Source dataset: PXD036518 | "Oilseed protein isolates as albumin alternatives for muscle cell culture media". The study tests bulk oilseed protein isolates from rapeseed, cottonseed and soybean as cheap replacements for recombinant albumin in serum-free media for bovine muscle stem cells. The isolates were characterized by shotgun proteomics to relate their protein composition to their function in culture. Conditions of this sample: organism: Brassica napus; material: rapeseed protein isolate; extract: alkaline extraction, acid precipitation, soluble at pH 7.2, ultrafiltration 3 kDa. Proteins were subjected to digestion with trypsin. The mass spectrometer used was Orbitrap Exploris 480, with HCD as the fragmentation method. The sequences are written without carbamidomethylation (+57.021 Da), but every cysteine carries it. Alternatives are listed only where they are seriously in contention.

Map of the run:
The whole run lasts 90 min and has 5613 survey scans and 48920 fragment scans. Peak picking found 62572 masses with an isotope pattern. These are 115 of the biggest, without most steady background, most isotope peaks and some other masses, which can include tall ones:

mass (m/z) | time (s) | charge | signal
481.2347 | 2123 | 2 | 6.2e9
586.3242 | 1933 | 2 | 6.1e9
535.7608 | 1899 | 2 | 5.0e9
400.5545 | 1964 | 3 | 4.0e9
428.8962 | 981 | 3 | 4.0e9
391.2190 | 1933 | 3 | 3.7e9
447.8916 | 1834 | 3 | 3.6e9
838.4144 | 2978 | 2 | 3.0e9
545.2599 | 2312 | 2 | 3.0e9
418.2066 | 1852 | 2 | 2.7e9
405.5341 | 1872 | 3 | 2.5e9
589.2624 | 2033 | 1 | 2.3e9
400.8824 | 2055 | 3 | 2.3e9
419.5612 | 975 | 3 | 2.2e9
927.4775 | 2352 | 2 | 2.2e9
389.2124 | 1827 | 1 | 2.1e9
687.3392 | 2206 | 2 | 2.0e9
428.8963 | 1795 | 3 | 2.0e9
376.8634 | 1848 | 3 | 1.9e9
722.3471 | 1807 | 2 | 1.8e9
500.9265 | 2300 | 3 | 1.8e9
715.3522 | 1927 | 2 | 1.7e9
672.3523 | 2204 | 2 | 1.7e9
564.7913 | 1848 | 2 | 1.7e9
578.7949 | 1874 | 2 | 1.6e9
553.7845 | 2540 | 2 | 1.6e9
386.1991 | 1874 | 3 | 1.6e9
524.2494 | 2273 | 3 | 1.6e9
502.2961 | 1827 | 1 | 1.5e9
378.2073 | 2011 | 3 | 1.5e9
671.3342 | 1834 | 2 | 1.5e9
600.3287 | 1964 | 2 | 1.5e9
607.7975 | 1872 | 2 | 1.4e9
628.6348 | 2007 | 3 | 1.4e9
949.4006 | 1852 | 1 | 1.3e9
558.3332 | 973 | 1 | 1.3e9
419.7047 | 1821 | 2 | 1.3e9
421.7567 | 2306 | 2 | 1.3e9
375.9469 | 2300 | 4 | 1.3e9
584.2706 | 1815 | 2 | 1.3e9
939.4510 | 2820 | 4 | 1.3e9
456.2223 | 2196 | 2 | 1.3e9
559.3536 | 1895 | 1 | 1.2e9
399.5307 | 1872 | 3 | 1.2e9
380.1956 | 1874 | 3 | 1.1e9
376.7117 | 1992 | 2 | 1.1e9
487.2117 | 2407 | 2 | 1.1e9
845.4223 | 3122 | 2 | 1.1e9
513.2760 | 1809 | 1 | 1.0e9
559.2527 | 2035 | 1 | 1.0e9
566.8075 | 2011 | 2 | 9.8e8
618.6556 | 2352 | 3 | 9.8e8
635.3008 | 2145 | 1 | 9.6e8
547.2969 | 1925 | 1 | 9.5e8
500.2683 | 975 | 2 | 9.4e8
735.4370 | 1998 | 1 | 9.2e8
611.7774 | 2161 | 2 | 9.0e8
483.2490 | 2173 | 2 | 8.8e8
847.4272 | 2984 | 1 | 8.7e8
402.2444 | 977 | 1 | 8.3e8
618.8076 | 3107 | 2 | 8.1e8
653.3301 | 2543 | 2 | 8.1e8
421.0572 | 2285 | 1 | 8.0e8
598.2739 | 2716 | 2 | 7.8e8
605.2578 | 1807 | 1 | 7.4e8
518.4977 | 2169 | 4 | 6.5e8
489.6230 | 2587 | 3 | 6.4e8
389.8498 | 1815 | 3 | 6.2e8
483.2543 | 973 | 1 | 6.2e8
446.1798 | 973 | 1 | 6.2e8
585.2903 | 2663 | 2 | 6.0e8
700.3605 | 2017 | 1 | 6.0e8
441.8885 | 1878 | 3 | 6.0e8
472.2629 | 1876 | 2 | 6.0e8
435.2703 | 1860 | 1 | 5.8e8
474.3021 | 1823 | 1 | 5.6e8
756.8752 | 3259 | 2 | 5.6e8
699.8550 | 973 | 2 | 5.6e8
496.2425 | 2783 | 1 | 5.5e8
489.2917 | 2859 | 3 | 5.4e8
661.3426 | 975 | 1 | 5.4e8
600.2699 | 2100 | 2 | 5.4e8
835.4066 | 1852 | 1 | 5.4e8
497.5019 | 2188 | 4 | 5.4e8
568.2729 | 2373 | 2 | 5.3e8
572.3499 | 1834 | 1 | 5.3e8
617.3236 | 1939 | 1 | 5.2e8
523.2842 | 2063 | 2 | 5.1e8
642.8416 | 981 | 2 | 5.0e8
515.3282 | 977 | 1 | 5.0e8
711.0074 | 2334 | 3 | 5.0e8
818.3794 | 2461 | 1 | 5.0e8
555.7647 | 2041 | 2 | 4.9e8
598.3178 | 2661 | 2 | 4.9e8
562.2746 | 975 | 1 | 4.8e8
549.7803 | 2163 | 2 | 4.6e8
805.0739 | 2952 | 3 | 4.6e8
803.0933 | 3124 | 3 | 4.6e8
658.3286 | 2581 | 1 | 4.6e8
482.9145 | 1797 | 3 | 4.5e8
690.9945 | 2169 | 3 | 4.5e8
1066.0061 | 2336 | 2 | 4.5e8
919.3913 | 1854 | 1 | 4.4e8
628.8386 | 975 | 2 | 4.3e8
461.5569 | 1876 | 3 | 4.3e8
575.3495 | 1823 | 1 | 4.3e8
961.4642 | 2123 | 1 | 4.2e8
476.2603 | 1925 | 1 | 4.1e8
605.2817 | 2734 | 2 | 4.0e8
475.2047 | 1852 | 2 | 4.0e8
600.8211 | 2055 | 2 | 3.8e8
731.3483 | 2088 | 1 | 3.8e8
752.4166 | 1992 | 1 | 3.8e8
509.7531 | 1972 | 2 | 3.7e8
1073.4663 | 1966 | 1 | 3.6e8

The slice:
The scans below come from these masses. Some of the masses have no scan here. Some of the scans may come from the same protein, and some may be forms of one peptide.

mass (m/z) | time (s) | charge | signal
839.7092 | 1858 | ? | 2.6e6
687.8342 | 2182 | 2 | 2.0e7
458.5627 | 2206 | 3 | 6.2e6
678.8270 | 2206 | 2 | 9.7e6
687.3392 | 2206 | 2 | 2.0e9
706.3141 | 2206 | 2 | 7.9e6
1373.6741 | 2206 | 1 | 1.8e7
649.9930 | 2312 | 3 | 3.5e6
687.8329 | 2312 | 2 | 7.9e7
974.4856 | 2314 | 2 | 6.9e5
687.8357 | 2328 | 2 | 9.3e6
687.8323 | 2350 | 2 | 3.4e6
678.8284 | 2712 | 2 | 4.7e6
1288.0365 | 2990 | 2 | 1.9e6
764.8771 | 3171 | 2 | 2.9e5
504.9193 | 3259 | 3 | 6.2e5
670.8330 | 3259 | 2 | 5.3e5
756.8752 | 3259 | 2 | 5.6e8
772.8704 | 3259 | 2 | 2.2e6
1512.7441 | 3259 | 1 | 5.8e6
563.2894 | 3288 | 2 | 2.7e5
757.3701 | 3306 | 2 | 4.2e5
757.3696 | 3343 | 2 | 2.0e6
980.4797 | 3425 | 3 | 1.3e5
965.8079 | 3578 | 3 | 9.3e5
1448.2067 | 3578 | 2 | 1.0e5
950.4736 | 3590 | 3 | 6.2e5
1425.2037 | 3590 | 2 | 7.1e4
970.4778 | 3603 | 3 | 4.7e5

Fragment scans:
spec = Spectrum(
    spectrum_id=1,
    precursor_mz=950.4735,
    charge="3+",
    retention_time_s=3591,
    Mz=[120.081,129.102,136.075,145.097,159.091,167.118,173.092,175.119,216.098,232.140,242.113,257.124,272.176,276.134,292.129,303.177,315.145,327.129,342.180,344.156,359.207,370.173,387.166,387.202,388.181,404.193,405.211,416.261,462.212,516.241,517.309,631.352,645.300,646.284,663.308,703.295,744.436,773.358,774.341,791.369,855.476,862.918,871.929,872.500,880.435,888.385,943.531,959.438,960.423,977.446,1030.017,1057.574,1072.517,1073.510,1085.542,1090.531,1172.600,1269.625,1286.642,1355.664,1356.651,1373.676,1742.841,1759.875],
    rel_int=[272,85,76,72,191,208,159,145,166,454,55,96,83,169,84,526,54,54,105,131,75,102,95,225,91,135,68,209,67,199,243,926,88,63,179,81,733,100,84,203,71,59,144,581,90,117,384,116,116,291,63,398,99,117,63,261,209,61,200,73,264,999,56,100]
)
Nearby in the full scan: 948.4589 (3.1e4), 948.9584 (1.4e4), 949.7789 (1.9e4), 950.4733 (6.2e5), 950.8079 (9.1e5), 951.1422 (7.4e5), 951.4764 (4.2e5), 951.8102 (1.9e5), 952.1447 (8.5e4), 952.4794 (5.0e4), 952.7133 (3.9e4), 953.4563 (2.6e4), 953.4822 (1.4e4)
Explained peaks: -
Ranked matches: unidentified

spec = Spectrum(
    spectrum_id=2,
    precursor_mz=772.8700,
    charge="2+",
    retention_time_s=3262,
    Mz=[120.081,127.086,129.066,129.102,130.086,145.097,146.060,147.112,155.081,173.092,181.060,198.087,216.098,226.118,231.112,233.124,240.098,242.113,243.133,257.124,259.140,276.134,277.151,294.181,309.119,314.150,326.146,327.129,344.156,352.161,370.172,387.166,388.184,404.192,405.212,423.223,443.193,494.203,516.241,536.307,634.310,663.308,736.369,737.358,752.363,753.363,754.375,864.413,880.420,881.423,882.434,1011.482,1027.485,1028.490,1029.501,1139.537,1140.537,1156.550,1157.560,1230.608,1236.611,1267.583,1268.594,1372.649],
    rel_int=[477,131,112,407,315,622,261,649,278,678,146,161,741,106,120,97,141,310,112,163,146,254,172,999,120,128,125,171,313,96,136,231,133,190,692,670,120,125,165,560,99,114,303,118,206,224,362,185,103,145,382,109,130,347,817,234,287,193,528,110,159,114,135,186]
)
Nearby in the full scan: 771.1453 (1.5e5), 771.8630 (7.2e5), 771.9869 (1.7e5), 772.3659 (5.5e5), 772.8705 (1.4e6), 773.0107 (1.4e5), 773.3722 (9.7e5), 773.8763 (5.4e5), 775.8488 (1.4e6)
Explained peaks:
147.112  y1
294.181  y2
423.223  y3
536.307  y4
754.375  y5
882.434  y6
1029.501  y7
1157.560  y8
1372.649  y10
737.358  y11(2+)
173.092  b2
388.184  b4
516.241  b5
663.308  b6
129.102  y1-H2O
130.086  y1-NH3
277.151  y2-NH3
405.212  y3-H2O
736.369  y5-H2O
1011.482  y7-H2O
1140.537  y8-NH3
1268.594  y9-NH3
634.310  y9-H2O(2+)
155.081  b2-H2O
242.113  b3-H2O
370.172  b4-H2O
145.097  a2
198.087  internal-SQ-H2O
216.098  internal-SQ
243.133  internal-IE
257.124  internal-QQ
276.134  internal-QF
326.146  internal-SQQ-H2O
344.156  internal-SQQ
404.192  internal-QQF
494.203  internal-FQW[Dioxidation]
120.081  imm F
Ranked matches:
* ATSQQFQW[Dioxidation]IEFK, probability 0.90
From: Cruciferin CRU4 (CRU4, P33522)

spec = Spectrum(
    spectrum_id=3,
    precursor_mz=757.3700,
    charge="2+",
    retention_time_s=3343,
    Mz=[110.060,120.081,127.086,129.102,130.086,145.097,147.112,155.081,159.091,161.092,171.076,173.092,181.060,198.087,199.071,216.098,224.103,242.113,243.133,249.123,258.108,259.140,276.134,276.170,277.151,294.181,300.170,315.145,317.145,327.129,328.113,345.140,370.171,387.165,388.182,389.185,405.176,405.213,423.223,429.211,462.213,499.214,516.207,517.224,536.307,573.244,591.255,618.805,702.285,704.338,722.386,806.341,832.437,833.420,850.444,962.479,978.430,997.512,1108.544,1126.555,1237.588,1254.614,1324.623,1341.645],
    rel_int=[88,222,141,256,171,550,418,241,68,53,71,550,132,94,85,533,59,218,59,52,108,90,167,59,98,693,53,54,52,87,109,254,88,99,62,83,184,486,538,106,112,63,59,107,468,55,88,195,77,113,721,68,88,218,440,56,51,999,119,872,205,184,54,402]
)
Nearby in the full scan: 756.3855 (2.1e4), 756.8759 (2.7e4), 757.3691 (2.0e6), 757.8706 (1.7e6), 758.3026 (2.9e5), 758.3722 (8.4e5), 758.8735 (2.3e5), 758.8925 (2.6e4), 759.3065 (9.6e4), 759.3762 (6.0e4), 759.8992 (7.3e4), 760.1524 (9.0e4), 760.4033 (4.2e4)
Against scan 2, this peptide measures about 31.00 Da lighter. The peaks in common include scan 2's b2, b4, y1, y2, y3 and y4. Moved by the same mass: that scan's y8 to 1126.555, y10 to 1341.645.
Explained peaks:
147.112  y1
294.181  y2
423.223  y3
536.307  y4
722.386  y5
850.444  y6
997.512  y7
1126.555  y8
1254.614  y9
1341.645  y10
173.092  b2
388.182  b4
517.224  b5
978.430  b8
129.102  y1-H2O
130.086  y1-NH3
276.170  y2-H2O
277.151  y2-NH3
405.213  y3-H2O
832.437  y6-H2O
833.420  y6-NH3
1108.544  y8-H2O
1237.588  y9-NH3
618.805  y9-H2O(2+)
1324.623  y10-NH3
155.081  b2-H2O
242.113  b3-H2O
370.171  b4-H2O
499.214  b5-H2O
145.097  a2
198.087  internal-SQ-H2O
216.098  internal-SQ
243.133  internal-IE
258.108  internal-QQ[Deamidated]
276.134  internal-FQ
300.170  internal-WI
315.145  internal-QW
317.145  internal-TSQ
327.129  internal-SQQ[Deamidated]-H2O
345.140  internal-SQQ[Deamidated]
405.176  internal-QQ[Deamidated]F
429.211  internal-WIE
462.213  internal-FQW
591.255  internal-Q[Deamidated]FQW
120.081  imm F
159.091  imm W
Ranked matches:
* ATSQQ[Deamidated]FQWIEFK, probability 0.99
From: Cruciferin CRU4 (CRU4, P33522)

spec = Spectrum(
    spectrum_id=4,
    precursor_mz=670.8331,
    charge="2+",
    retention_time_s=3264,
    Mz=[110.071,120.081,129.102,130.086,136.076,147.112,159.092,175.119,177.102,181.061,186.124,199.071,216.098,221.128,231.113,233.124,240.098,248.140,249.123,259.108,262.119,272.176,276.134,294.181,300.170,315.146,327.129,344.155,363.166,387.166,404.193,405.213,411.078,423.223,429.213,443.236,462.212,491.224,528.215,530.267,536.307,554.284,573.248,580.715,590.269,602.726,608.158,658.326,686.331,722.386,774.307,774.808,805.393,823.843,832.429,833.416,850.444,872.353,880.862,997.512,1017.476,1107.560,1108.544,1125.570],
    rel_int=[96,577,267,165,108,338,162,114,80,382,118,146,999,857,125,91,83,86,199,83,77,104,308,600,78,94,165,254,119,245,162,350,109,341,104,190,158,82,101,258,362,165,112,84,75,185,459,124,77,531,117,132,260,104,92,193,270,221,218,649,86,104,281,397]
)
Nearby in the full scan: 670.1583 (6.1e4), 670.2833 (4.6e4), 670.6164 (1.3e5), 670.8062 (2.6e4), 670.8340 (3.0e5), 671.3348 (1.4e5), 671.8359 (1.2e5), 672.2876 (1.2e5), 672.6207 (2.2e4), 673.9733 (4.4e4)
Against scan 3, the neutral mass is about 173.07 Da lighter. Shared peaks include that scan's y1, y2, y3, y4, y5, y6 and y7. Moved by the same mass: that scan's b5 to 344.155 (b3 here).
Explained peaks:
147.112  y1
294.181  y2
423.223  y3
536.307  y4
722.386  y5
850.444  y6
997.512  y7
1125.570  y8
216.098  b2
344.155  b3
491.224  b4
129.102  y1-H2O
130.086  y1-NH3
405.213  y3-H2O
832.429  y6-H2O
833.416  y6-NH3
1107.560  y8-H2O
1108.544  y8-NH3
554.284  y8-H2O(2+)
199.071  b2-NH3
327.129  b3-NH3
248.140  internal-QF-CO
272.176  internal-WI-CO
276.134  internal-QF
300.170  internal-WI
315.146  internal-QW
404.193  internal-QQF
429.213  internal-WIE
462.212  internal-FQW
590.269  internal-QFQW
120.081  imm F
159.092  imm W
Ranked matches:
* SQQFQWIEFK, probability 0.99
From: Cruciferin CRU4 (CRU4, P33522)

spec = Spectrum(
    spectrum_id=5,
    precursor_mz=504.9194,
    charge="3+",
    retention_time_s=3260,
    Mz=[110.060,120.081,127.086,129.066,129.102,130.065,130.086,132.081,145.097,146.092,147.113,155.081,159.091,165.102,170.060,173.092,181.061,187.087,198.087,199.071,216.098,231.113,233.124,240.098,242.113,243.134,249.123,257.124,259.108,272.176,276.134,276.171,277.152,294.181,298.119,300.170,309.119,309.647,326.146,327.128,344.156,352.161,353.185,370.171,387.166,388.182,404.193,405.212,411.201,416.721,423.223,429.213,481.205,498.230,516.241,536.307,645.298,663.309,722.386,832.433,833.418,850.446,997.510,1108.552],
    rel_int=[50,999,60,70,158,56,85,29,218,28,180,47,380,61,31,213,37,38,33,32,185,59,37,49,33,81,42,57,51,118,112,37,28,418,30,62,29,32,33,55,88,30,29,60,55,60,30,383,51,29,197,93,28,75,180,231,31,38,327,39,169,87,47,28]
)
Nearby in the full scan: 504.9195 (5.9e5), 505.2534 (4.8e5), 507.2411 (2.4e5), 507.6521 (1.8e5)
Relative to scan 3, the neutral mass is about 0.99 Da lighter. Shared peaks include that scan's b4, y1, y2, y3, y4, y5, y6 and y7. Moved by the same mass: scan 3's b5 to 516.241.
Explained peaks:
147.113  y1
294.181  y2
423.223  y3
536.307  y4
722.386  y5
850.446  y6
997.510  y7
173.092  b2
388.182  b4
516.241  b5
663.309  b6
129.102  y1-H2O
130.086  y1-NH3
276.171  y2-H2O
277.152  y2-NH3
405.212  y3-H2O
353.185  y5-NH3(2+)
832.433  y6-H2O
833.418  y6-NH3
416.721  y6-H2O(2+)
1108.552  y8-NH3
155.081  b2-H2O
242.113  b3-H2O
370.171  b4-H2O
498.230  b5-H2O
645.298  b6-H2O
145.097  a2
198.087  internal-SQ-H2O
216.098  internal-SQ
243.134  internal-IE
257.124  internal-QQ
272.176  internal-WI-CO
276.134  internal-QF
300.170  internal-WI
326.146  internal-SQQ-H2O
344.156  internal-SQQ
404.193  internal-QQF
411.201  internal-WIE-H2O
429.213  internal-WIE
120.081  imm F
159.091  imm W
Ranked matches:
* ATSQQFQWIEFK, probability 0.99
From: Cruciferin CRU4 (CRU4, P33522)

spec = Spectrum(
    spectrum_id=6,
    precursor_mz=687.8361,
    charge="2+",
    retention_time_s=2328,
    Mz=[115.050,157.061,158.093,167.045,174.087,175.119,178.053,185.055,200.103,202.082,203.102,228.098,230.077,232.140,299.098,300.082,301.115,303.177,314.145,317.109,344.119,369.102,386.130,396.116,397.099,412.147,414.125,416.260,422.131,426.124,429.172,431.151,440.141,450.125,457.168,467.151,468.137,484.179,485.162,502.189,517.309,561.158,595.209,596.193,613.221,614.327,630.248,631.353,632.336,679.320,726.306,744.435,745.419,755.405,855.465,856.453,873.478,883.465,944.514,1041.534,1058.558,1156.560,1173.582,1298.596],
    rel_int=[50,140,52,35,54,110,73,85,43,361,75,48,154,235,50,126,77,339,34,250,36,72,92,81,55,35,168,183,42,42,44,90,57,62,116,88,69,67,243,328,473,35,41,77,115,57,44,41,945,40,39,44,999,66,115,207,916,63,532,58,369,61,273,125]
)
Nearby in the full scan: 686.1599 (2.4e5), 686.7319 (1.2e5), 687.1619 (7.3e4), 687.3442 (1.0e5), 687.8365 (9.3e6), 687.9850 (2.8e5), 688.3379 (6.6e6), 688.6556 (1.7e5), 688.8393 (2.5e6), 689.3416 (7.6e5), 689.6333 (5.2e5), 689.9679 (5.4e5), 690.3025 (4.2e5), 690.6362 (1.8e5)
Explained peaks:
175.119  y1
232.140  y2
303.177  y3
416.260  y4
517.309  y5
632.336  y6
745.419  y7
873.478  y8
944.514  y9
1058.558  y10
1173.582  y11
202.082  b2
317.109  b3
431.151  b4
502.189  b5
630.248  b6
158.093  y1-NH3
614.327  y6-H2O
855.465  y8-H2O
856.453  y8-NH3
1041.534  y10-NH3
1156.560  y11-NH3
185.055  b2-NH3
299.098  b3-H2O
300.082  b3-NH3
414.125  b4-NH3
484.179  b5-H2O
485.162  b5-NH3
613.221  b6-NH3
726.306  b7-NH3
174.087  a2
679.320  parent-NH3(2+)
200.103  internal-AQ
230.077  internal-ND
301.115  internal-DNA
314.145  internal-NAQ
344.119  internal-NDN
429.172  internal-DNAQ
Ranked matches:
* SNDNAQIN[Deamidated]TLAGR, probability 0.99
From: Cruciferin CRU4 (CRU4, P33522)

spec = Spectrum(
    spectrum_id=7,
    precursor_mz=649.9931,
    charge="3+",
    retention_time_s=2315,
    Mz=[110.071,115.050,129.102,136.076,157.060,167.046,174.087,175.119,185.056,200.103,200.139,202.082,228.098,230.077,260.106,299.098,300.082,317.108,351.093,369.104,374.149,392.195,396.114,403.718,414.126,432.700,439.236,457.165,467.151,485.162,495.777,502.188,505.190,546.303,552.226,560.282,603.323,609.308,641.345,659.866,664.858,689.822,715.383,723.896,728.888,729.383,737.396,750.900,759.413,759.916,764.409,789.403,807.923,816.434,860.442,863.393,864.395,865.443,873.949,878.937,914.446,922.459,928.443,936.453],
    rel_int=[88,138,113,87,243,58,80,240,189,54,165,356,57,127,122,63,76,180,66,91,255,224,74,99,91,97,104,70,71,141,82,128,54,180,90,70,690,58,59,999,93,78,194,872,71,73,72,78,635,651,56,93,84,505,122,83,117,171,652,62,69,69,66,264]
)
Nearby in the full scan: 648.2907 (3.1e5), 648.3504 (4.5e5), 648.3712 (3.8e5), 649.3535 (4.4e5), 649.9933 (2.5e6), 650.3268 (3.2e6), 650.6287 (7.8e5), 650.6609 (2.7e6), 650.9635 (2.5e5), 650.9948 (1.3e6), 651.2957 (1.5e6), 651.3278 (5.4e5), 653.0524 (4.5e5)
Relative to scan 6, the neutral mass is about 573.30 Da heavier. The peaks in common include that scan's b2, b3, b5 and y1.
Explained peaks:
175.119  y1
403.718  y7(2+)
439.236  y8(2+)
495.777  y9(2+)
546.303  y10(2+)
603.323  y11(2+)
659.866  y12(2+)
723.896  y13(2+)
759.413  y14(2+)
816.434  y15(2+)
873.949  y16(2+)
202.082  b2
317.108  b3
502.188  b5
789.403  y7-NH3
860.442  y8-NH3
715.383  y13-NH3(2+)
750.900  y14-NH3(2+)
807.923  y15-NH3(2+)
865.443  y16-NH3(2+)
922.459  y17-NH3(2+)
185.056  b2-NH3
299.098  b3-H2O
300.082  b3-NH3
414.126  b4-NH3
485.162  b5-NH3
174.087  a2
200.103  internal-AQ
230.077  internal-ND
759.916  y14(2+) M+1
Ranked matches:
* SNDNAQINTLAGRTSVMR, probability 0.99
From: Cruciferin CRU4 (CRU4, P33522)

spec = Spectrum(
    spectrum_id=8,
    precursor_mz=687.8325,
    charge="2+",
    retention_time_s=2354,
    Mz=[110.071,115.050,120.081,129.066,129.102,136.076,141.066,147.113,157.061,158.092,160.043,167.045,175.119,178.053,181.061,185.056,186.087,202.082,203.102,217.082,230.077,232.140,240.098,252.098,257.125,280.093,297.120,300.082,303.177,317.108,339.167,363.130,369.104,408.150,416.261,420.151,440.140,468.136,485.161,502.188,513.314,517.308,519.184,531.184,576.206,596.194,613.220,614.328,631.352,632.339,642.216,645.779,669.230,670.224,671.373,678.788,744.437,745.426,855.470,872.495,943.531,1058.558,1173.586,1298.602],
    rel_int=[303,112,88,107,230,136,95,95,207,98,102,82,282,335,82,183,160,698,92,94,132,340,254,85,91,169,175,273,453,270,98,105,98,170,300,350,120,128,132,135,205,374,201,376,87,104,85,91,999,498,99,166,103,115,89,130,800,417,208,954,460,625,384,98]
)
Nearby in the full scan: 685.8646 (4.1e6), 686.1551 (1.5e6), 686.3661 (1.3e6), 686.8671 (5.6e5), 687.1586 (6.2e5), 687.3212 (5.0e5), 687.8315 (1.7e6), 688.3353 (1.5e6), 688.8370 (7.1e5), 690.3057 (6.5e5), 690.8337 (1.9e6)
Same precursor as scan 6 and at about the same time. A modification may sit on another residue here, which would move the fragments between the two sites. The peaks in common include that scan's b3, y1, y2, y3, y4, y5, y10 and y11.
Explained peaks:
175.119  y1
232.140  y2
303.177  y3
416.261  y4
517.308  y5
631.352  y6
744.437  y7
872.495  y8
943.531  y9
1058.558  y10
1173.586  y11
202.082  b2
317.108  b3
158.092  y1-NH3
614.328  y6-NH3
855.470  y8-NH3
185.056  b2-NH3
300.082  b3-NH3
485.161  b5-H2O
613.220  b6-H2O
129.066  internal-AG
230.077  internal-ND
Ranked matches:
* SNDN[Deamidated]AQINTLAGR, probability 0.99
From: Cruciferin CRU4 (CRU4, P33522)

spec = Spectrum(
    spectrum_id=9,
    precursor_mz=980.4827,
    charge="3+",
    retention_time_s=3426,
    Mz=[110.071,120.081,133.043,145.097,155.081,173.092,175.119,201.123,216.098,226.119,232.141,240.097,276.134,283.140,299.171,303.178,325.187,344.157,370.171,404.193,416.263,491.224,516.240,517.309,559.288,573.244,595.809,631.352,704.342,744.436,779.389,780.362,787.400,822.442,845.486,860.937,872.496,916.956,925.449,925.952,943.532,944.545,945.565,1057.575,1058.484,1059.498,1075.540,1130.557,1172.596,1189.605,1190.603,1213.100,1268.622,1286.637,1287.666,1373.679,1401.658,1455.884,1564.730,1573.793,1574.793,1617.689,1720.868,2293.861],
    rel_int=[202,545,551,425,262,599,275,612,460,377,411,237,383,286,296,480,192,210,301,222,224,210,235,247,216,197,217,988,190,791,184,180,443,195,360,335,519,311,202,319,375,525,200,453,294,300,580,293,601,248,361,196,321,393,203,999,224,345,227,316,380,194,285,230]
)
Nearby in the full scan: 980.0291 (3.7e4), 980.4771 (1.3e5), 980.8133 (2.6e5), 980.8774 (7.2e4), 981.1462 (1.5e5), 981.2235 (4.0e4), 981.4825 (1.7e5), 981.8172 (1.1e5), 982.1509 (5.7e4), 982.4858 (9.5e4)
Against scan 5, the neutral mass is about 1426.69 Da heavier. Shared peaks include scan 5's b2 and b5. Moved by the same mass: scan 5's y1 to 1573.793 (y14 here), y2 to 1720.868 (y15 here).
Explained peaks:
175.119  y1
232.141  y2
303.178  y3
416.263  y4
517.309  y5
631.352  y6
744.436  y7
872.496  y8
943.532  y9
1057.575  y10
1172.596  y11
1286.637  y12
1373.679  y13
1573.793  y14
787.400  y14(2+)
1720.868  y15
860.937  y15(2+)
925.449  y16(2+)
173.092  b2
516.240  b5
1130.557  y19-NH3(2+)
155.081  b2-H2O
370.171  b4-H2O
145.097  a2
216.098  internal-SQ
276.134  internal-QF
344.157  internal-SQQ
404.193  internal-QQF
491.224  internal-SQQF
120.081  imm F
925.952  y16(2+) M+1
1574.793  y14 M+1
Ranked matches:
* ATSQQFQWIEFK[Lactyl]SNDNAQINTLAGR, probability 0.75
* something else, probability 0.25
From: Cruciferin CRU4 (CRU4, P33522), if the peptide is right

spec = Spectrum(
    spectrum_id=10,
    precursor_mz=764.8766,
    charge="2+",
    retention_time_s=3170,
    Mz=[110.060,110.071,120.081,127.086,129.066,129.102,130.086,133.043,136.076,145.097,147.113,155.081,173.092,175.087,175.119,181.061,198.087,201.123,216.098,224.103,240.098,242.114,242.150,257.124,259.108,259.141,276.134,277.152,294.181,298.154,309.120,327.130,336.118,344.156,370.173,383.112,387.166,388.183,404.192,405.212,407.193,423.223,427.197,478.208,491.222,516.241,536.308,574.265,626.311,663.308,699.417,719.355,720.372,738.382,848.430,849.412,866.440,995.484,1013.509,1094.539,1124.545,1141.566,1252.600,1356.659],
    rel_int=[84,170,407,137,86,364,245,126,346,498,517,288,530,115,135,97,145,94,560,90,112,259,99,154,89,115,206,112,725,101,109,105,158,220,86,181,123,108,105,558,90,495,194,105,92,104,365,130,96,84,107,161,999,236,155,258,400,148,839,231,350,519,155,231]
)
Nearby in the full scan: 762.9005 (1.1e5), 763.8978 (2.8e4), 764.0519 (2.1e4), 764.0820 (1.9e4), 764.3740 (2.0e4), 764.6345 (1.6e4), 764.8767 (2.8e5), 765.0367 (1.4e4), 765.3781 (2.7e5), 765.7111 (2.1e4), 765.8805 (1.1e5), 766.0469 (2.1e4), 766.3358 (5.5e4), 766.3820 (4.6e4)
Relative to scan 5, the neutral mass is about 16.00 Da heavier. Shared peaks include that scan's b2, b4, b5, b6, y1, y2, y3 and y4. Shifted by that mass: scan 5's y5 to 738.382, y6 to 866.440, y7 to 1013.509.
Explained peaks:
147.113  y1
294.181  y2
423.223  y3
536.308  y4
738.382  y5
866.440  y6
1013.509  y7
1141.566  y8
1356.659  y10
173.092  b2
388.183  b4
516.241  b5
663.308  b6
129.102  y1-H2O
130.086  y1-NH3
277.152  y2-NH3
405.212  y3-H2O
720.372  y5-H2O
848.430  y6-H2O
849.412  y6-NH3
1124.545  y8-NH3
1252.600  y9-NH3
626.311  y9-H2O(2+)
155.081  b2-H2O
242.114  b3-H2O
370.173  b4-H2O
145.097  a2
198.087  internal-SQ-H2O
216.098  internal-SQ
257.124  internal-QQ
276.134  internal-QF
344.156  internal-SQQ
404.192  internal-QQF
478.208  internal-FQW[Oxidation]
491.222  internal-SQQF
120.081  imm F
Ranked matches:
* ATSQQFQW[Oxidation]IEFK, probability 0.90
From: Cruciferin CRU4 (CRU4, P33522)

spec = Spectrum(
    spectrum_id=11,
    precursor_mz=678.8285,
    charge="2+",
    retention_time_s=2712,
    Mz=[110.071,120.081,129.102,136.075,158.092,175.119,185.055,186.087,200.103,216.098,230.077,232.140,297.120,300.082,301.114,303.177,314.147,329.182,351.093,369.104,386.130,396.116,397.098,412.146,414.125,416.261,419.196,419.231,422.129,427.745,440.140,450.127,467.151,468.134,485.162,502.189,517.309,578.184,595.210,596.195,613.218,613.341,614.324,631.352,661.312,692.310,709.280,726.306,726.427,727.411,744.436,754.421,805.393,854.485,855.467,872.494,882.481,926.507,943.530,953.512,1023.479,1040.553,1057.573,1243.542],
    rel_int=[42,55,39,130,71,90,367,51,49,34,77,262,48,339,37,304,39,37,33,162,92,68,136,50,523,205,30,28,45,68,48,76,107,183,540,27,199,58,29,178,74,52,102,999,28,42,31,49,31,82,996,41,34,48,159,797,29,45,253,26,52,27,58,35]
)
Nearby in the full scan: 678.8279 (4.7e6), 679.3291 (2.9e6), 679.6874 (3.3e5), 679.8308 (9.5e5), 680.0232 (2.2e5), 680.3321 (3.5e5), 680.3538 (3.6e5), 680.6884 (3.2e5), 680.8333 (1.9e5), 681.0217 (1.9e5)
Compared with scan 8, this peptide measures about 18.01 Da lighter. Recurring here: scan 8's y2, y3, y4, y5, y6, y7, y8 and y9.
Explained peaks:
175.119  y1
232.140  y2
303.177  y3
416.261  y4
517.309  y5
631.352  y6
744.436  y7
872.494  y8
943.530  y9
1057.573  y10
185.055  b2
300.082  b3
414.125  b4
485.162  b5
613.218  b6
726.306  b7
158.092  y1-NH3
613.341  y6-H2O
614.324  y6-NH3
726.427  y7-H2O
727.411  y7-NH3
854.485  y8-H2O
855.467  y8-NH3
427.745  y8-H2O(2+)
926.507  y9-NH3
1040.553  y10-NH3
396.116  b4-H2O
397.098  b4-NH3
467.151  b5-H2O
468.134  b5-NH3
595.210  b6-H2O
596.195  b6-NH3
709.280  b7-NH3
386.130  a4
186.087  internal-NA
200.103  internal-AQ
216.098  internal-NT
230.077  internal-DN
301.114  internal-DNA
314.147  internal-NAQ
329.182  internal-INT
Ranked matches:
* SN[Ammonia-loss]DNAQINTLAGR, probability 0.75
* something else, probability 0.25
From: Cruciferin CRU4 (CRU4, P33522), if the peptide is right

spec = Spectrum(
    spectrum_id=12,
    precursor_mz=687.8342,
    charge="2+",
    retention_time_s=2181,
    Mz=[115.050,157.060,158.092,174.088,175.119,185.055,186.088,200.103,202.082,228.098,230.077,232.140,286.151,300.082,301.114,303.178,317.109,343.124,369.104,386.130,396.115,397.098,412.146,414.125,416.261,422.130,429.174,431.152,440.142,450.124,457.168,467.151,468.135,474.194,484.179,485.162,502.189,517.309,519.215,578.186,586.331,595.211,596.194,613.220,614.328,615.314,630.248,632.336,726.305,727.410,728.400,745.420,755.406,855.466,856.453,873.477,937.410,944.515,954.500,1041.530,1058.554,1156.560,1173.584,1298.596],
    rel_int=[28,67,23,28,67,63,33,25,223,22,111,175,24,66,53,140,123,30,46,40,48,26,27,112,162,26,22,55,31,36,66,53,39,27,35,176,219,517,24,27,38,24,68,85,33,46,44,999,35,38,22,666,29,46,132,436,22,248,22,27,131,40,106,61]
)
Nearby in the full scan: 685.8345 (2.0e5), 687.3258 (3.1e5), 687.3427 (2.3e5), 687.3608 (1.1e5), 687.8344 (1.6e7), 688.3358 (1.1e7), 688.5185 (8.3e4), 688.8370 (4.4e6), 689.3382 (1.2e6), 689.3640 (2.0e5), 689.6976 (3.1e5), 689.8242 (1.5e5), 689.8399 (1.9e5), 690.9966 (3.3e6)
Same precursor as scan 8, but 3 min earlier. A modification may sit on another residue here, which would move the fragments between the two sites. Recurring here: scan 8's b3, y1, y2, y3, y4, y5, y10 and y11.
Explained peaks:
175.119  y1
232.140  y2
303.178  y3
416.261  y4
517.309  y5
632.336  y6
745.420  y7
873.477  y8
944.515  y9
1058.554  y10
1173.584  y11
202.082  b2
317.109  b3
431.152  b4
502.189  b5
630.248  b6
158.092  y1-NH3
286.151  y3-NH3
614.328  y6-H2O
615.314  y6-NH3
727.410  y7-H2O
855.466  y8-H2O
856.453  y8-NH3
1041.530  y10-NH3
1156.560  y11-NH3
185.055  b2-NH3
300.082  b3-NH3
414.125  b4-NH3
484.179  b5-H2O
485.162  b5-NH3
613.220  b6-NH3
726.305  b7-NH3
174.088  a2
474.194  a5
186.088  internal-NA
200.103  internal-AQ
230.077  internal-ND
301.114  internal-DNA
429.174  internal-DNAQ
Ranked matches:
* SNDNAQIN[Deamidated]TLAGR, probability 0.99
From: Cruciferin CRU4 (CRU4, P33522)

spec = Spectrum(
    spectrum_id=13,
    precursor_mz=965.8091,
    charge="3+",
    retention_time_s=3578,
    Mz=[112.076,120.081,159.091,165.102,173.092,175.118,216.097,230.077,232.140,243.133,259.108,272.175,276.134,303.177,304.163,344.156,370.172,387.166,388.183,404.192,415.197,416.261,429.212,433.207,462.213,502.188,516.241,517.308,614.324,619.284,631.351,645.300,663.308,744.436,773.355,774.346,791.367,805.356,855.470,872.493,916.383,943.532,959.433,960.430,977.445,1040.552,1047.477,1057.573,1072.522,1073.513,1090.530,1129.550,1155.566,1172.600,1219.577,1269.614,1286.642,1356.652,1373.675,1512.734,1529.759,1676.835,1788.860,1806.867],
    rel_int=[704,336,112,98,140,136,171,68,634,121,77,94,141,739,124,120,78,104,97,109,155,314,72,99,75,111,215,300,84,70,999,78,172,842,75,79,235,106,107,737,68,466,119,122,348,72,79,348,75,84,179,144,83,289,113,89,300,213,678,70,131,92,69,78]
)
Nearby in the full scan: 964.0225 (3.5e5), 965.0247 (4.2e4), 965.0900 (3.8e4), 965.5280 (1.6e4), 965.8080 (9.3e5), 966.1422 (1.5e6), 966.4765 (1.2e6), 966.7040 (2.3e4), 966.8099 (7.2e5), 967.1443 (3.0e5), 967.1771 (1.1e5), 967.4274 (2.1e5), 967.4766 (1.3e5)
Against scan 5, the neutral mass is about 1382.67 Da heavier. Recurring here: scan 5's b2, b4, b5 and b6. Moved by the same mass: scan 5's y1 to 1529.759 (y14 here), y2 to 1676.835 (y15 here).
Explained peaks:
175.118  y1
232.140  y2
303.177  y3
416.261  y4
517.308  y5
631.351  y6
744.436  y7
872.493  y8
943.532  y9
1057.573  y10
1172.600  y11
1286.642  y12
1373.675  y13
1529.759  y14
1676.835  y15
173.092  b2
388.183  b4
516.241  b5
663.308  b6
791.367  b7
977.445  b8
1090.530  b9
1219.577  b10
614.324  y6-NH3
855.470  y8-NH3
1040.552  y10-NH3
1155.566  y11-NH3
1269.614  y12-NH3
1356.652  y13-NH3
1512.734  y14-NH3
1788.860  y16-NH3
370.172  b4-H2O
645.300  b6-H2O
773.355  b7-H2O
774.346  b7-NH3
959.433  b8-H2O
1072.522  b9-H2O
1073.513  b9-NH3
216.097  internal-SQ
230.077  internal-ND
243.133  internal-IE
276.134  internal-QF
304.163  internal-FK[Formyl]
344.156  internal-SQQ
404.192  internal-QQF
415.197  internal-EFK[Formyl]-H2O
429.212  internal-WIE
433.207  internal-EFK[Formyl]
462.213  internal-FQW
120.081  imm F
159.091  imm W
960.430  b8-H2O M+1
Ranked matches:
* ATSQQFQWIEFK[Formyl]SNDNAQINTLAGR, probability 0.90
From: Cruciferin CRU4 (CRU4, P33522)

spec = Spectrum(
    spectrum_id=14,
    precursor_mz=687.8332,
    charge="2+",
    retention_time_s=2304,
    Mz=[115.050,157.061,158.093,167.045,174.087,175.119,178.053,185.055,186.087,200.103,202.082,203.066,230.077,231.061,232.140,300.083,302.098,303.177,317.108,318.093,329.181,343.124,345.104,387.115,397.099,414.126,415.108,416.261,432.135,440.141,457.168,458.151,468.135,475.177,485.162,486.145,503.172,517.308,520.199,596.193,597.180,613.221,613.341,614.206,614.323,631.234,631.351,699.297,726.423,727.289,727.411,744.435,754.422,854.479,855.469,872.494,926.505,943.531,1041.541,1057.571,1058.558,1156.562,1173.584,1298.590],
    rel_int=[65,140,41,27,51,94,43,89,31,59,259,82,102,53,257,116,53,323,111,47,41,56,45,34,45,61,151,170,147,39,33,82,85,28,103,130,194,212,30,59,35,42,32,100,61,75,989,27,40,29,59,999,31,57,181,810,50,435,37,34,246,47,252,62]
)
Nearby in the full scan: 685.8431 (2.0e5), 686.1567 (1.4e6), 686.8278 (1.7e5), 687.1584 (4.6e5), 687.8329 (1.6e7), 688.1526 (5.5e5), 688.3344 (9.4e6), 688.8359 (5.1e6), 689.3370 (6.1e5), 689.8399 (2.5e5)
The same precursor as scan 8. Shared peaks include that scan's y4, y5, y6, y7, y8, y9, y10 and y11.
Explained peaks:
175.119  y1
232.140  y2
303.177  y3
416.261  y4
517.308  y5
631.351  y6
744.435  y7
872.494  y8
943.531  y9
1058.558  y10
1173.584  y11
202.082  b2
317.108  b3
432.135  b4
503.172  b5
631.234  b6
158.093  y1-NH3
613.341  y6-H2O
614.323  y6-NH3
726.423  y7-H2O
727.411  y7-NH3
854.479  y8-H2O
855.469  y8-NH3
926.505  y9-NH3
1156.562  y11-NH3
185.055  b2-NH3
300.083  b3-NH3
414.126  b4-H2O
415.108  b4-NH3
485.162  b5-H2O
486.145  b5-NH3
613.221  b6-H2O
614.206  b6-NH3
727.289  b7-NH3
174.087  a2
475.177  a5
200.103  internal-AQ
203.066  internal-DN[Deamidated]-CO
230.077  internal-ND
231.061  internal-DN[Deamidated]
302.098  internal-DN[Deamidated]A
329.181  internal-INT
345.104  internal-NDN[Deamidated]
Ranked matches:
* SNDN[Deamidated]AQINTLAGR, probability 0.90
From: Cruciferin CRU4 (CRU4, P33522)

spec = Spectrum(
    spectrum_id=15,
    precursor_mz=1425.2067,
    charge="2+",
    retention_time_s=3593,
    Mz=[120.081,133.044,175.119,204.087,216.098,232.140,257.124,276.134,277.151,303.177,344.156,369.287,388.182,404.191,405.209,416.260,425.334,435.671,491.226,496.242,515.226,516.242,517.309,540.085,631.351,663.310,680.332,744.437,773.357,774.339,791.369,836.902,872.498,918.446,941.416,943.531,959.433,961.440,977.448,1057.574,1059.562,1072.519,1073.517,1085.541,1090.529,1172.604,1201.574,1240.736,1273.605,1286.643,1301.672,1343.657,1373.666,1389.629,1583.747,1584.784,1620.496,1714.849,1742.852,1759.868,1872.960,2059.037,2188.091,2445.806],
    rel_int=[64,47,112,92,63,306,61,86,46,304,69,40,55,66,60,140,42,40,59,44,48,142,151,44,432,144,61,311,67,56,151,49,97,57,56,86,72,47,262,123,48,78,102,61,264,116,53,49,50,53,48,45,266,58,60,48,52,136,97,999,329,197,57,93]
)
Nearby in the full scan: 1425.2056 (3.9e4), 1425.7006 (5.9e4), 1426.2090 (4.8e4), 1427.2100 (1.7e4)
Against scan 13, the neutral mass is about 46.01 Da lighter. Shared peaks include scan 13's y6, y7, y8, y9, y10, y11, y12 and y13.
Explained peaks:
175.119  y1
232.140  y2
303.177  y3
416.260  y4
517.309  y5
631.351  y6
744.437  y7
872.498  y8
943.531  y9
1057.574  y10
1172.604  y11
1286.643  y12
1373.666  y13
1759.868  y16
1872.960  y17
2059.037  y18
388.182  b4
516.242  b5
663.310  b6
791.369  b7
977.448  b8
1090.529  b9
1201.574  b10
1742.852  y16-NH3
1085.541  y19-NH3(2+)
773.357  b7-H2O
774.339  b7-NH3
959.433  b8-H2O
1072.519  b9-H2O
216.098  internal-SQ
257.124  internal-QQ
276.134  internal-QF
344.156  internal-SQQ
404.191  internal-QQF
491.226  internal-SQQF
120.081  imm F
1073.517  b9-H2O M+1
Ranked matches:
* ATSQQFQWIE[Dehydrated]FKSNDNAQINTLAGR, probability 0.80
* something else, probability 0.20
From: Cruciferin CRU4 (CRU4, P33522), if the peptide is right

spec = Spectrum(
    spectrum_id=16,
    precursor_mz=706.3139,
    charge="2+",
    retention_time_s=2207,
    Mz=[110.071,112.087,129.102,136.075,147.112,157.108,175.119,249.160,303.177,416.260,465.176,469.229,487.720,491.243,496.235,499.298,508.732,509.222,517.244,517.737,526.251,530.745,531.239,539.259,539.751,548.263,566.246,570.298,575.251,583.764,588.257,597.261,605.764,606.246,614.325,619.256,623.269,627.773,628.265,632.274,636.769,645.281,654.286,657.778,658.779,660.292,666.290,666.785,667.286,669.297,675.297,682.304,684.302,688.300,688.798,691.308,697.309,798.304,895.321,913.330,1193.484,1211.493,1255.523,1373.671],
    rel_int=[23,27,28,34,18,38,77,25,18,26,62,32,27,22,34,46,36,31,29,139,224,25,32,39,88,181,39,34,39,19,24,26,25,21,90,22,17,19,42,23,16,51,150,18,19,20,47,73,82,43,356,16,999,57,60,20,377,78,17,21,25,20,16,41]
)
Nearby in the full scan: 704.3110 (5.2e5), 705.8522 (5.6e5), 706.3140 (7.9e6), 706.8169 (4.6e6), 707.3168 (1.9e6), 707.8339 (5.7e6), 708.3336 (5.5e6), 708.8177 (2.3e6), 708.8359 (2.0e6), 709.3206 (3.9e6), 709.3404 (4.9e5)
Explained peaks: -
Ranked matches: unassigned

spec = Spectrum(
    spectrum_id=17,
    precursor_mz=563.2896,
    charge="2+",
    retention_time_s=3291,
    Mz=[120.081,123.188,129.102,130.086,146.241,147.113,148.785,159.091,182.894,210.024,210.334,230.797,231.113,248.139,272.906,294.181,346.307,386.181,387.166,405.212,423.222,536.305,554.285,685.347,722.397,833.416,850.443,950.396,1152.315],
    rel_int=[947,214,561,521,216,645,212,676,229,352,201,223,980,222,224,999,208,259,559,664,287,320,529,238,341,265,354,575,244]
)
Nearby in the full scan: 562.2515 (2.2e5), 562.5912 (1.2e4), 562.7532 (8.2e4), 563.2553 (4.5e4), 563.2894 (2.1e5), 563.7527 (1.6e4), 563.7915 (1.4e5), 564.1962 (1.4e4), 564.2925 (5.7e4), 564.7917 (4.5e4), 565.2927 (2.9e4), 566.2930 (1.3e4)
Compared with scan 4, the neutral mass is about 215.09 Da lighter. Shared peaks include that scan's y1, y2, y3, y4 and y6.
Explained peaks:
147.113  y1
294.181  y2
423.222  y3
536.305  y4
850.443  y6
129.102  y1-H2O
130.086  y1-NH3
405.212  y3-H2O
833.416  y6-NH3
386.181  b3-H2O
387.166  b3-NH3
685.347  b5-H2O
248.139  a2
554.285  parent-H2O(2+)
120.081  imm F
159.091  imm W
Ranked matches:
* QFQWIEFK, probability 0.99
From: Cruciferin CRU4 (CRU4, P33522)

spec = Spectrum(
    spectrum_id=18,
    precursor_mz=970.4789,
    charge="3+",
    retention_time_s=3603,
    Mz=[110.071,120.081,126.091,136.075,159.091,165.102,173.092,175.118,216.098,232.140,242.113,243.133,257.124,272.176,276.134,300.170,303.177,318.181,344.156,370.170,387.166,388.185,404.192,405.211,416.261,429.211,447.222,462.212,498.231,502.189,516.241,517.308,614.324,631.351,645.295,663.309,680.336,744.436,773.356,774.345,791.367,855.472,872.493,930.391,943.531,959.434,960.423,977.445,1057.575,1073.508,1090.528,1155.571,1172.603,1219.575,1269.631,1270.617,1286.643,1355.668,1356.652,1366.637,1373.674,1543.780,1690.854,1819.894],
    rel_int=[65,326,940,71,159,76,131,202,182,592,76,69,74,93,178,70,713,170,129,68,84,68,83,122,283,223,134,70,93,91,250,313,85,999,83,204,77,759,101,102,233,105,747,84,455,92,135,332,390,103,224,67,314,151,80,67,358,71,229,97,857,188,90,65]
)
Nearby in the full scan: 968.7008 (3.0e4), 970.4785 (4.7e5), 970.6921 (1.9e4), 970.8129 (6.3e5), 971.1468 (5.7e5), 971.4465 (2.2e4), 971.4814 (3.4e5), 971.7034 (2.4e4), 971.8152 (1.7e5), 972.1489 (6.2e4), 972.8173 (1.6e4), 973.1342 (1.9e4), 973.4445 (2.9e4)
Against scan 13, the neutral mass is about 14.01 Da heavier. The peaks in common include that scan's y6, y7, y8, y9, y10, y11, y12 and y13. Shifted by that mass: that scan's y14 to 1543.780, y15 to 1690.854.
Explained peaks:
175.118  y1
232.140  y2
303.177  y3
416.261  y4
517.308  y5
631.351  y6
744.436  y7
872.493  y8
943.531  y9
1057.575  y10
1172.603  y11
1286.643  y12
1373.674  y13
1543.780  y14
1690.854  y15
1819.894  y16
173.092  b2
388.185  b4
516.241  b5
663.309  b6
791.367  b7
977.445  b8
1090.528  b9
1219.575  b10
1366.637  b11
614.324  y6-NH3
855.472  y8-NH3
1155.571  y11-NH3
1355.668  y13-H2O
1356.652  y13-NH3
242.113  b3-H2O
370.170  b4-H2O
498.231  b5-H2O
645.295  b6-H2O
773.356  b7-H2O
774.345  b7-NH3
959.434  b8-H2O
960.423  b8-NH3
1073.508  b9-NH3
216.098  internal-SQ
243.133  internal-IE
257.124  internal-QQ
272.176  internal-WI-CO
276.134  internal-QF
300.170  internal-WI
318.181  internal-FK[Acetyl]
344.156  internal-SQQ
404.192  internal-QQF
405.211  internal-FK[Acetyl]S
429.211  internal-WIE
447.222  internal-EFK[Acetyl]
462.212  internal-FQW
120.081  imm F
126.091  imm K(ac)-NH3
159.091  imm W
Ranked matches:
* ATSQQFQWIEFK[Acetyl]SNDNAQINTLAGR, probability 0.90
From: Cruciferin CRU4 (CRU4, P33522)

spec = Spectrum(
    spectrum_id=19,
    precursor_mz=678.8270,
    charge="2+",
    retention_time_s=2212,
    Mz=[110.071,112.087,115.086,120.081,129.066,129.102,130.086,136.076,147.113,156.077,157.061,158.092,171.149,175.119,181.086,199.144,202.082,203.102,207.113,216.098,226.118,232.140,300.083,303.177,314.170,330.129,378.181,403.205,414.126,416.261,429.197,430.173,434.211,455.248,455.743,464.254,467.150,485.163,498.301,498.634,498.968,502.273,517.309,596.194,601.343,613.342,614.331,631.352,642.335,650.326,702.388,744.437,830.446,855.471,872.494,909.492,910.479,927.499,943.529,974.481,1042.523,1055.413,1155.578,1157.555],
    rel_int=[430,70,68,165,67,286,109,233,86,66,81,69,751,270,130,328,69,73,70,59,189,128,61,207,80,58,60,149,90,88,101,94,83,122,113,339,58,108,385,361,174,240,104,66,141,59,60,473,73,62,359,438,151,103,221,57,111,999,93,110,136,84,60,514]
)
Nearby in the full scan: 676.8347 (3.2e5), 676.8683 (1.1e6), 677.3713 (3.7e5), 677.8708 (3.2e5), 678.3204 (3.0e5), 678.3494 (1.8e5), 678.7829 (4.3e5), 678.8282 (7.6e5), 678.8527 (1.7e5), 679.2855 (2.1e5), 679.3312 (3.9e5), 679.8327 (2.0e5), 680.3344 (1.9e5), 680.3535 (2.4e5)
Against scan 8, this peptide measures about 18.01 Da lighter. Shared peaks include that scan's y2, y3, y4, y5, y6, y7, y8 and y9. Moved by the same mass: that scan's y11 to 1155.578.
Explained peaks:
175.119  y1
232.140  y2
303.177  y3
416.261  y4
517.309  y5
631.352  y6
744.437  y7
872.494  y8
943.529  y9
1155.578  y11
202.082  b2
414.126  b4
485.163  b5
158.092  y1-NH3
613.342  y6-H2O
614.331  y6-NH3
855.471  y8-NH3
300.083  b3-NH3
467.150  b5-H2O
596.194  b6-NH3
112.087  imm R-NH3
Ranked matches:
* SNDN[Ammonia-loss]AQINTLAGR, probability 0.60
* SN[Ammonia-loss]DNAQINTLAGR, probability 0.05
* something else, probability 0.35
From: Cruciferin CRU4 (CRU4, P33522), if the peptide is right

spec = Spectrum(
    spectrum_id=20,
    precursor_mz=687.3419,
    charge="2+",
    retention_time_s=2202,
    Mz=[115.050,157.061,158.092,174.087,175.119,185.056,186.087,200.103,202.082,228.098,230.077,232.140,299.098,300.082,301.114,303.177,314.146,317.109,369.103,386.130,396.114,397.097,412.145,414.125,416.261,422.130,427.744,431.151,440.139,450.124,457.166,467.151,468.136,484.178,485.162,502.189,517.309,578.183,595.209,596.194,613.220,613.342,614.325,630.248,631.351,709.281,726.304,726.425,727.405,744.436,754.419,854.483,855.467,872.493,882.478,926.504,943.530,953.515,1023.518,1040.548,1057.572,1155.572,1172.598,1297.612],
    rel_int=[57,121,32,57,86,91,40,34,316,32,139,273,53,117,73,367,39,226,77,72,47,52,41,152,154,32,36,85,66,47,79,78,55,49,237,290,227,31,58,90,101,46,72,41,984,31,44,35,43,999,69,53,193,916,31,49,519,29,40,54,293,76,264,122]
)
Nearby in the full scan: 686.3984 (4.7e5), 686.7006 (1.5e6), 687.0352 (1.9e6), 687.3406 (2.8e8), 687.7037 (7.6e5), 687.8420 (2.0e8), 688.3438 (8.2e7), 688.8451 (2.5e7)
Compared with scan 8, this peptide measures about 0.98 Da lighter. Shared peaks include scan 8's y2, y3, y4, y5, y6, y7, y8 and y9. Moved by the same mass: that scan's y10 to 1057.572, y11 to 1172.598.
Explained peaks:
175.119  y1
232.140  y2
303.177  y3
416.261  y4
517.309  y5
631.351  y6
744.436  y7
872.493  y8
943.530  y9
1057.572  y10
1172.598  y11
202.082  b2
317.109  b3
431.151  b4
502.189  b5
630.248  b6
158.092  y1-NH3
613.342  y6-H2O
614.325  y6-NH3
726.425  y7-H2O
727.405  y7-NH3
854.483  y8-H2O
855.467  y8-NH3
427.744  y8-H2O(2+)
926.504  y9-NH3
1040.548  y10-NH3
1155.572  y11-NH3
185.056  b2-NH3
299.098  b3-H2O
300.082  b3-NH3
414.125  b4-NH3
484.178  b5-H2O
485.162  b5-NH3
613.220  b6-NH3
726.304  b7-NH3
174.087  a2
186.087  internal-NA
200.103  internal-AQ
230.077  internal-ND
301.114  internal-DNA
314.146  internal-NAQ
Ranked matches:
* SNDNAQINTLAGR, probability 0.99
From: Cruciferin CRU4 (CRU4, P33522)

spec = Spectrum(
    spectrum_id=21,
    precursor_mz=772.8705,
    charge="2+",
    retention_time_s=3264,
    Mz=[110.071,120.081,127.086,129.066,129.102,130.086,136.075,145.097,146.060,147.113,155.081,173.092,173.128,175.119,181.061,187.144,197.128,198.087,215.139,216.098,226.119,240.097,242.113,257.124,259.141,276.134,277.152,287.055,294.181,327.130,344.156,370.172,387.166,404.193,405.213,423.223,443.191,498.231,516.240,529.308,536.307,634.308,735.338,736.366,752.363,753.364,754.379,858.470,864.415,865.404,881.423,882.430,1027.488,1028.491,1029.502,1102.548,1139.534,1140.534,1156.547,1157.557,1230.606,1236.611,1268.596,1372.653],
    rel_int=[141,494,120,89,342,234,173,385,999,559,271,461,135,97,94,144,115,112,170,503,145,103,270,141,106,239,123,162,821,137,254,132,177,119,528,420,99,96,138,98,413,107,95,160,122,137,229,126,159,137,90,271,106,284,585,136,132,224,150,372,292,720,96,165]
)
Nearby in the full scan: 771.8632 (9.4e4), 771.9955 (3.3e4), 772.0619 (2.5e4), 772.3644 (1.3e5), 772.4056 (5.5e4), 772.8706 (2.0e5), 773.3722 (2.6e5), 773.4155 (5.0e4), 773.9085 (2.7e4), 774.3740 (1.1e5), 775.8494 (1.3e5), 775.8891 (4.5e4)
The same precursor as scan 2 and at about the same time. Recurring here: scan 2's y2, y3, y4, y5, y6, y7, y8 and y10.
Explained peaks:
147.113  y1
294.181  y2
423.223  y3
536.307  y4
754.379  y5
882.430  y6
1029.502  y7
1157.557  y8
1372.653  y10
173.092  b2
516.240  b5
129.102  y1-H2O
130.086  y1-NH3
277.152  y2-NH3
405.213  y3-H2O
736.366  y5-H2O
864.415  y6-H2O
865.404  y6-NH3
1140.534  y8-NH3
1268.596  y9-NH3
634.308  y9-H2O(2+)
155.081  b2-H2O
242.113  b3-H2O
370.172  b4-H2O
498.231  b5-H2O
145.097  a2
198.087  internal-SQ-H2O
216.098  internal-SQ
257.124  internal-QQ
276.134  internal-QF
344.156  internal-SQQ
404.193  internal-QQF
120.081  imm F
Ranked matches:
* ATSQQFQW[Dioxidation]IEFK, probability 0.90
From: Cruciferin CRU4 (CRU4, P33522)

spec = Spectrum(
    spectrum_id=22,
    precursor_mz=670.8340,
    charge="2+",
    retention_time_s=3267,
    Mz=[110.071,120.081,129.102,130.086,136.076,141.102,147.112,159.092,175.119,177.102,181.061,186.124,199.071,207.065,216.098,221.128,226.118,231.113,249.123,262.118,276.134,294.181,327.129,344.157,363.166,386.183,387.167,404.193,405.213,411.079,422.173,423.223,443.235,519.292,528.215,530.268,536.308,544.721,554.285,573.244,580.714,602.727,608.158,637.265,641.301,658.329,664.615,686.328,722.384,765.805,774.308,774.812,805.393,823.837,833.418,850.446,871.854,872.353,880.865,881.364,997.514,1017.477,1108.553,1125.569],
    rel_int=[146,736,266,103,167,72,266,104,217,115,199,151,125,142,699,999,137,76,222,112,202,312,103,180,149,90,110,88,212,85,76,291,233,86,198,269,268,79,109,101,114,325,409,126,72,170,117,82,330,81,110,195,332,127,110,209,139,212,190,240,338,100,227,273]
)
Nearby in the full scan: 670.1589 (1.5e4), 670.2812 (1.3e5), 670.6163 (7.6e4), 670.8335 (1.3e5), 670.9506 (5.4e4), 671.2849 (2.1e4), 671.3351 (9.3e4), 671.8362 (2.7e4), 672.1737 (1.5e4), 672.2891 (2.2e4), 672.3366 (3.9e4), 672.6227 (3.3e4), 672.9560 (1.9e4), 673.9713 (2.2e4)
The same precursor as scan 4 and at about the same time. Recurring here: that scan's y1, y2, y3, y4, y5, y6, y7 and y8.
Explained peaks:
147.112  y1
294.181  y2
423.223  y3
536.308  y4
722.384  y5
850.446  y6
997.514  y7
1125.569  y8
216.098  b2
344.157  b3
129.102  y1-H2O
130.086  y1-NH3
405.213  y3-H2O
833.418  y6-NH3
1108.553  y8-NH3
554.285  y8-H2O(2+)
199.071  b2-NH3
327.129  b3-NH3
404.193  internal-QQF
120.081  imm F
159.092  imm W
Ranked matches:
* SQQFQWIEFK, probability 0.99
From: Cruciferin CRU4 (CRU4, P33522)

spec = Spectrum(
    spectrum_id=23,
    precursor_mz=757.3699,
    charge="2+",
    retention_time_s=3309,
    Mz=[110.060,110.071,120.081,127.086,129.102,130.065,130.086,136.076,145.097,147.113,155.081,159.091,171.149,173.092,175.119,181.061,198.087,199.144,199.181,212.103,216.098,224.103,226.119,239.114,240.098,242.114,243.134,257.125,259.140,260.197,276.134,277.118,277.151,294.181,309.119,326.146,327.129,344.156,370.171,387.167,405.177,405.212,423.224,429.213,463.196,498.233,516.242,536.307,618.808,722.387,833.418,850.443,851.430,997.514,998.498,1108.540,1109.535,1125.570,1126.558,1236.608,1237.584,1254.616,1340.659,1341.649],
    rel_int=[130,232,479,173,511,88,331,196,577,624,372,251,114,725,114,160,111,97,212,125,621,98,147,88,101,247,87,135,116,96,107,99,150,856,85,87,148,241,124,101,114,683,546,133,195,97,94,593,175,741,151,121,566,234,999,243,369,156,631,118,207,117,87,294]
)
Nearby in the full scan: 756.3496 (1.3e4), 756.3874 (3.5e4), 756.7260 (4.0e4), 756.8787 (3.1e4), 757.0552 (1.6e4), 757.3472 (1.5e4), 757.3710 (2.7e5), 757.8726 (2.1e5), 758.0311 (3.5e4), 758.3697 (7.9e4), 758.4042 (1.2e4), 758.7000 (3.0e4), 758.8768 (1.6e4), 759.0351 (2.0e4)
Same precursor as scan 3. A modification may sit on another residue here, which would move the fragments between the two sites. Recurring here: scan 3's y1, y2, y3, y4, y5, y8, y9 and y10.
Explained peaks:
147.113  y1
294.181  y2
423.224  y3
536.307  y4
722.387  y5
851.430  y6
998.498  y7
1126.558  y8
1254.616  y9
1341.649  y10
173.092  b2
516.242  b5
129.102  y1-H2O
130.086  y1-NH3
405.212  y3-H2O
833.418  y6-H2O
1108.540  y8-H2O
1109.535  y8-NH3
1236.608  y9-H2O
1237.584  y9-NH3
618.808  y9-H2O(2+)
155.081  b2-H2O
242.114  b3-H2O
370.171  b4-H2O
498.233  b5-H2O
145.097  a2
198.087  internal-SQ-H2O
216.098  internal-SQ
243.134  internal-IE
257.125  internal-QQ
276.134  internal-QF
277.118  internal-FQ[Deamidated]
326.146  internal-SQQ-H2O
344.156  internal-SQQ
405.177  internal-QFQ[Deamidated]
429.213  internal-Q[Deamidated]WI
463.196  internal-FQ[Deamidated]W
120.081  imm F
159.091  imm W
Ranked matches:
* ATSQQFQ[Deamidated]WIEFK, probability 0.95
From: Cruciferin CRU4 (CRU4, P33522)

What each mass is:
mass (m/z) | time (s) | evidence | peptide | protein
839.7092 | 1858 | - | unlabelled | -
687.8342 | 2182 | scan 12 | SNDNAQIN[Deamidated]TLAGR | CRU4
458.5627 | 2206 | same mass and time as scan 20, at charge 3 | SNDNAQINTLAGR | CRU4
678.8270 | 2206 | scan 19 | SNDN[Ammonia-loss]AQINTLAGR (uncertain) | CRU4, if the peptide is right
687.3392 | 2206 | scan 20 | SNDNAQINTLAGR | CRU4
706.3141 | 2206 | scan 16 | unlabelled | -
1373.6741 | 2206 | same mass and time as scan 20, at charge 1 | SNDNAQINTLAGR | CRU4
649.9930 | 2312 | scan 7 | SNDNAQINTLAGRTSVMR | CRU4
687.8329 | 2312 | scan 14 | SNDN[Deamidated]AQINTLAGR | CRU4
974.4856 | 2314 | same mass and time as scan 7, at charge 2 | SNDNAQINTLAGRTSVMR | CRU4
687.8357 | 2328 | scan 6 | SNDNAQIN[Deamidated]TLAGR | CRU4
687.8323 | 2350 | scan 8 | SNDN[Deamidated]AQINTLAGR | CRU4
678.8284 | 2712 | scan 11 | SN[Ammonia-loss]DNAQINTLAGR (uncertain) | CRU4, if the peptide is right
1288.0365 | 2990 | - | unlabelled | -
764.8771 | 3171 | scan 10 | ATSQQFQW[Oxidation]IEFK | CRU4
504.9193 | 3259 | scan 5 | ATSQQFQWIEFK | CRU4
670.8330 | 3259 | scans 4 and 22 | SQQFQWIEFK | CRU4
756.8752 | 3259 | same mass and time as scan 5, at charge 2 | ATSQQFQWIEFK | CRU4
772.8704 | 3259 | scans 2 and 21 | ATSQQFQW[Dioxidation]IEFK | CRU4
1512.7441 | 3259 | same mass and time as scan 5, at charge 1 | ATSQQFQWIEFK | CRU4
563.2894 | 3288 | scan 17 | QFQWIEFK | CRU4
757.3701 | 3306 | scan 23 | ATSQQFQ[Deamidated]WIEFK | CRU4
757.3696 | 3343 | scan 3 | ATSQQ[Deamidated]FQWIEFK | CRU4
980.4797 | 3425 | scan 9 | ATSQQFQWIEFK[Lactyl]SNDNAQINTLAGR (uncertain) | CRU4, if the peptide is right
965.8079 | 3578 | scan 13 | ATSQQFQWIEFK[Formyl]SNDNAQINTLAGR | CRU4
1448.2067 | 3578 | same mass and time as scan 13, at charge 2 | ATSQQFQWIEFK[Formyl]SNDNAQINTLAGR | CRU4
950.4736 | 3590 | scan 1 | unlabelled | -
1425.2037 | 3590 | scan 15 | ATSQQFQWIE[Dehydrated]FKSNDNAQINTLAGR (uncertain) | CRU4, if the peptide is right
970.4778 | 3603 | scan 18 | ATSQQFQWIEFK[Acetyl]SNDNAQINTLAGR | CRU4

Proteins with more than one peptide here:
- Scans 2, 3, 4, 5, 6, 7, 8, 10, 12, 13, 14, 17, 18, 20, 21, 22 and 23: 6 peptides of Cruciferin CRU4 (CRU4, P33522). These scans cover residues 390-419 of its 465 residues. Scans 9, 11, 15 and 19 may belong here too.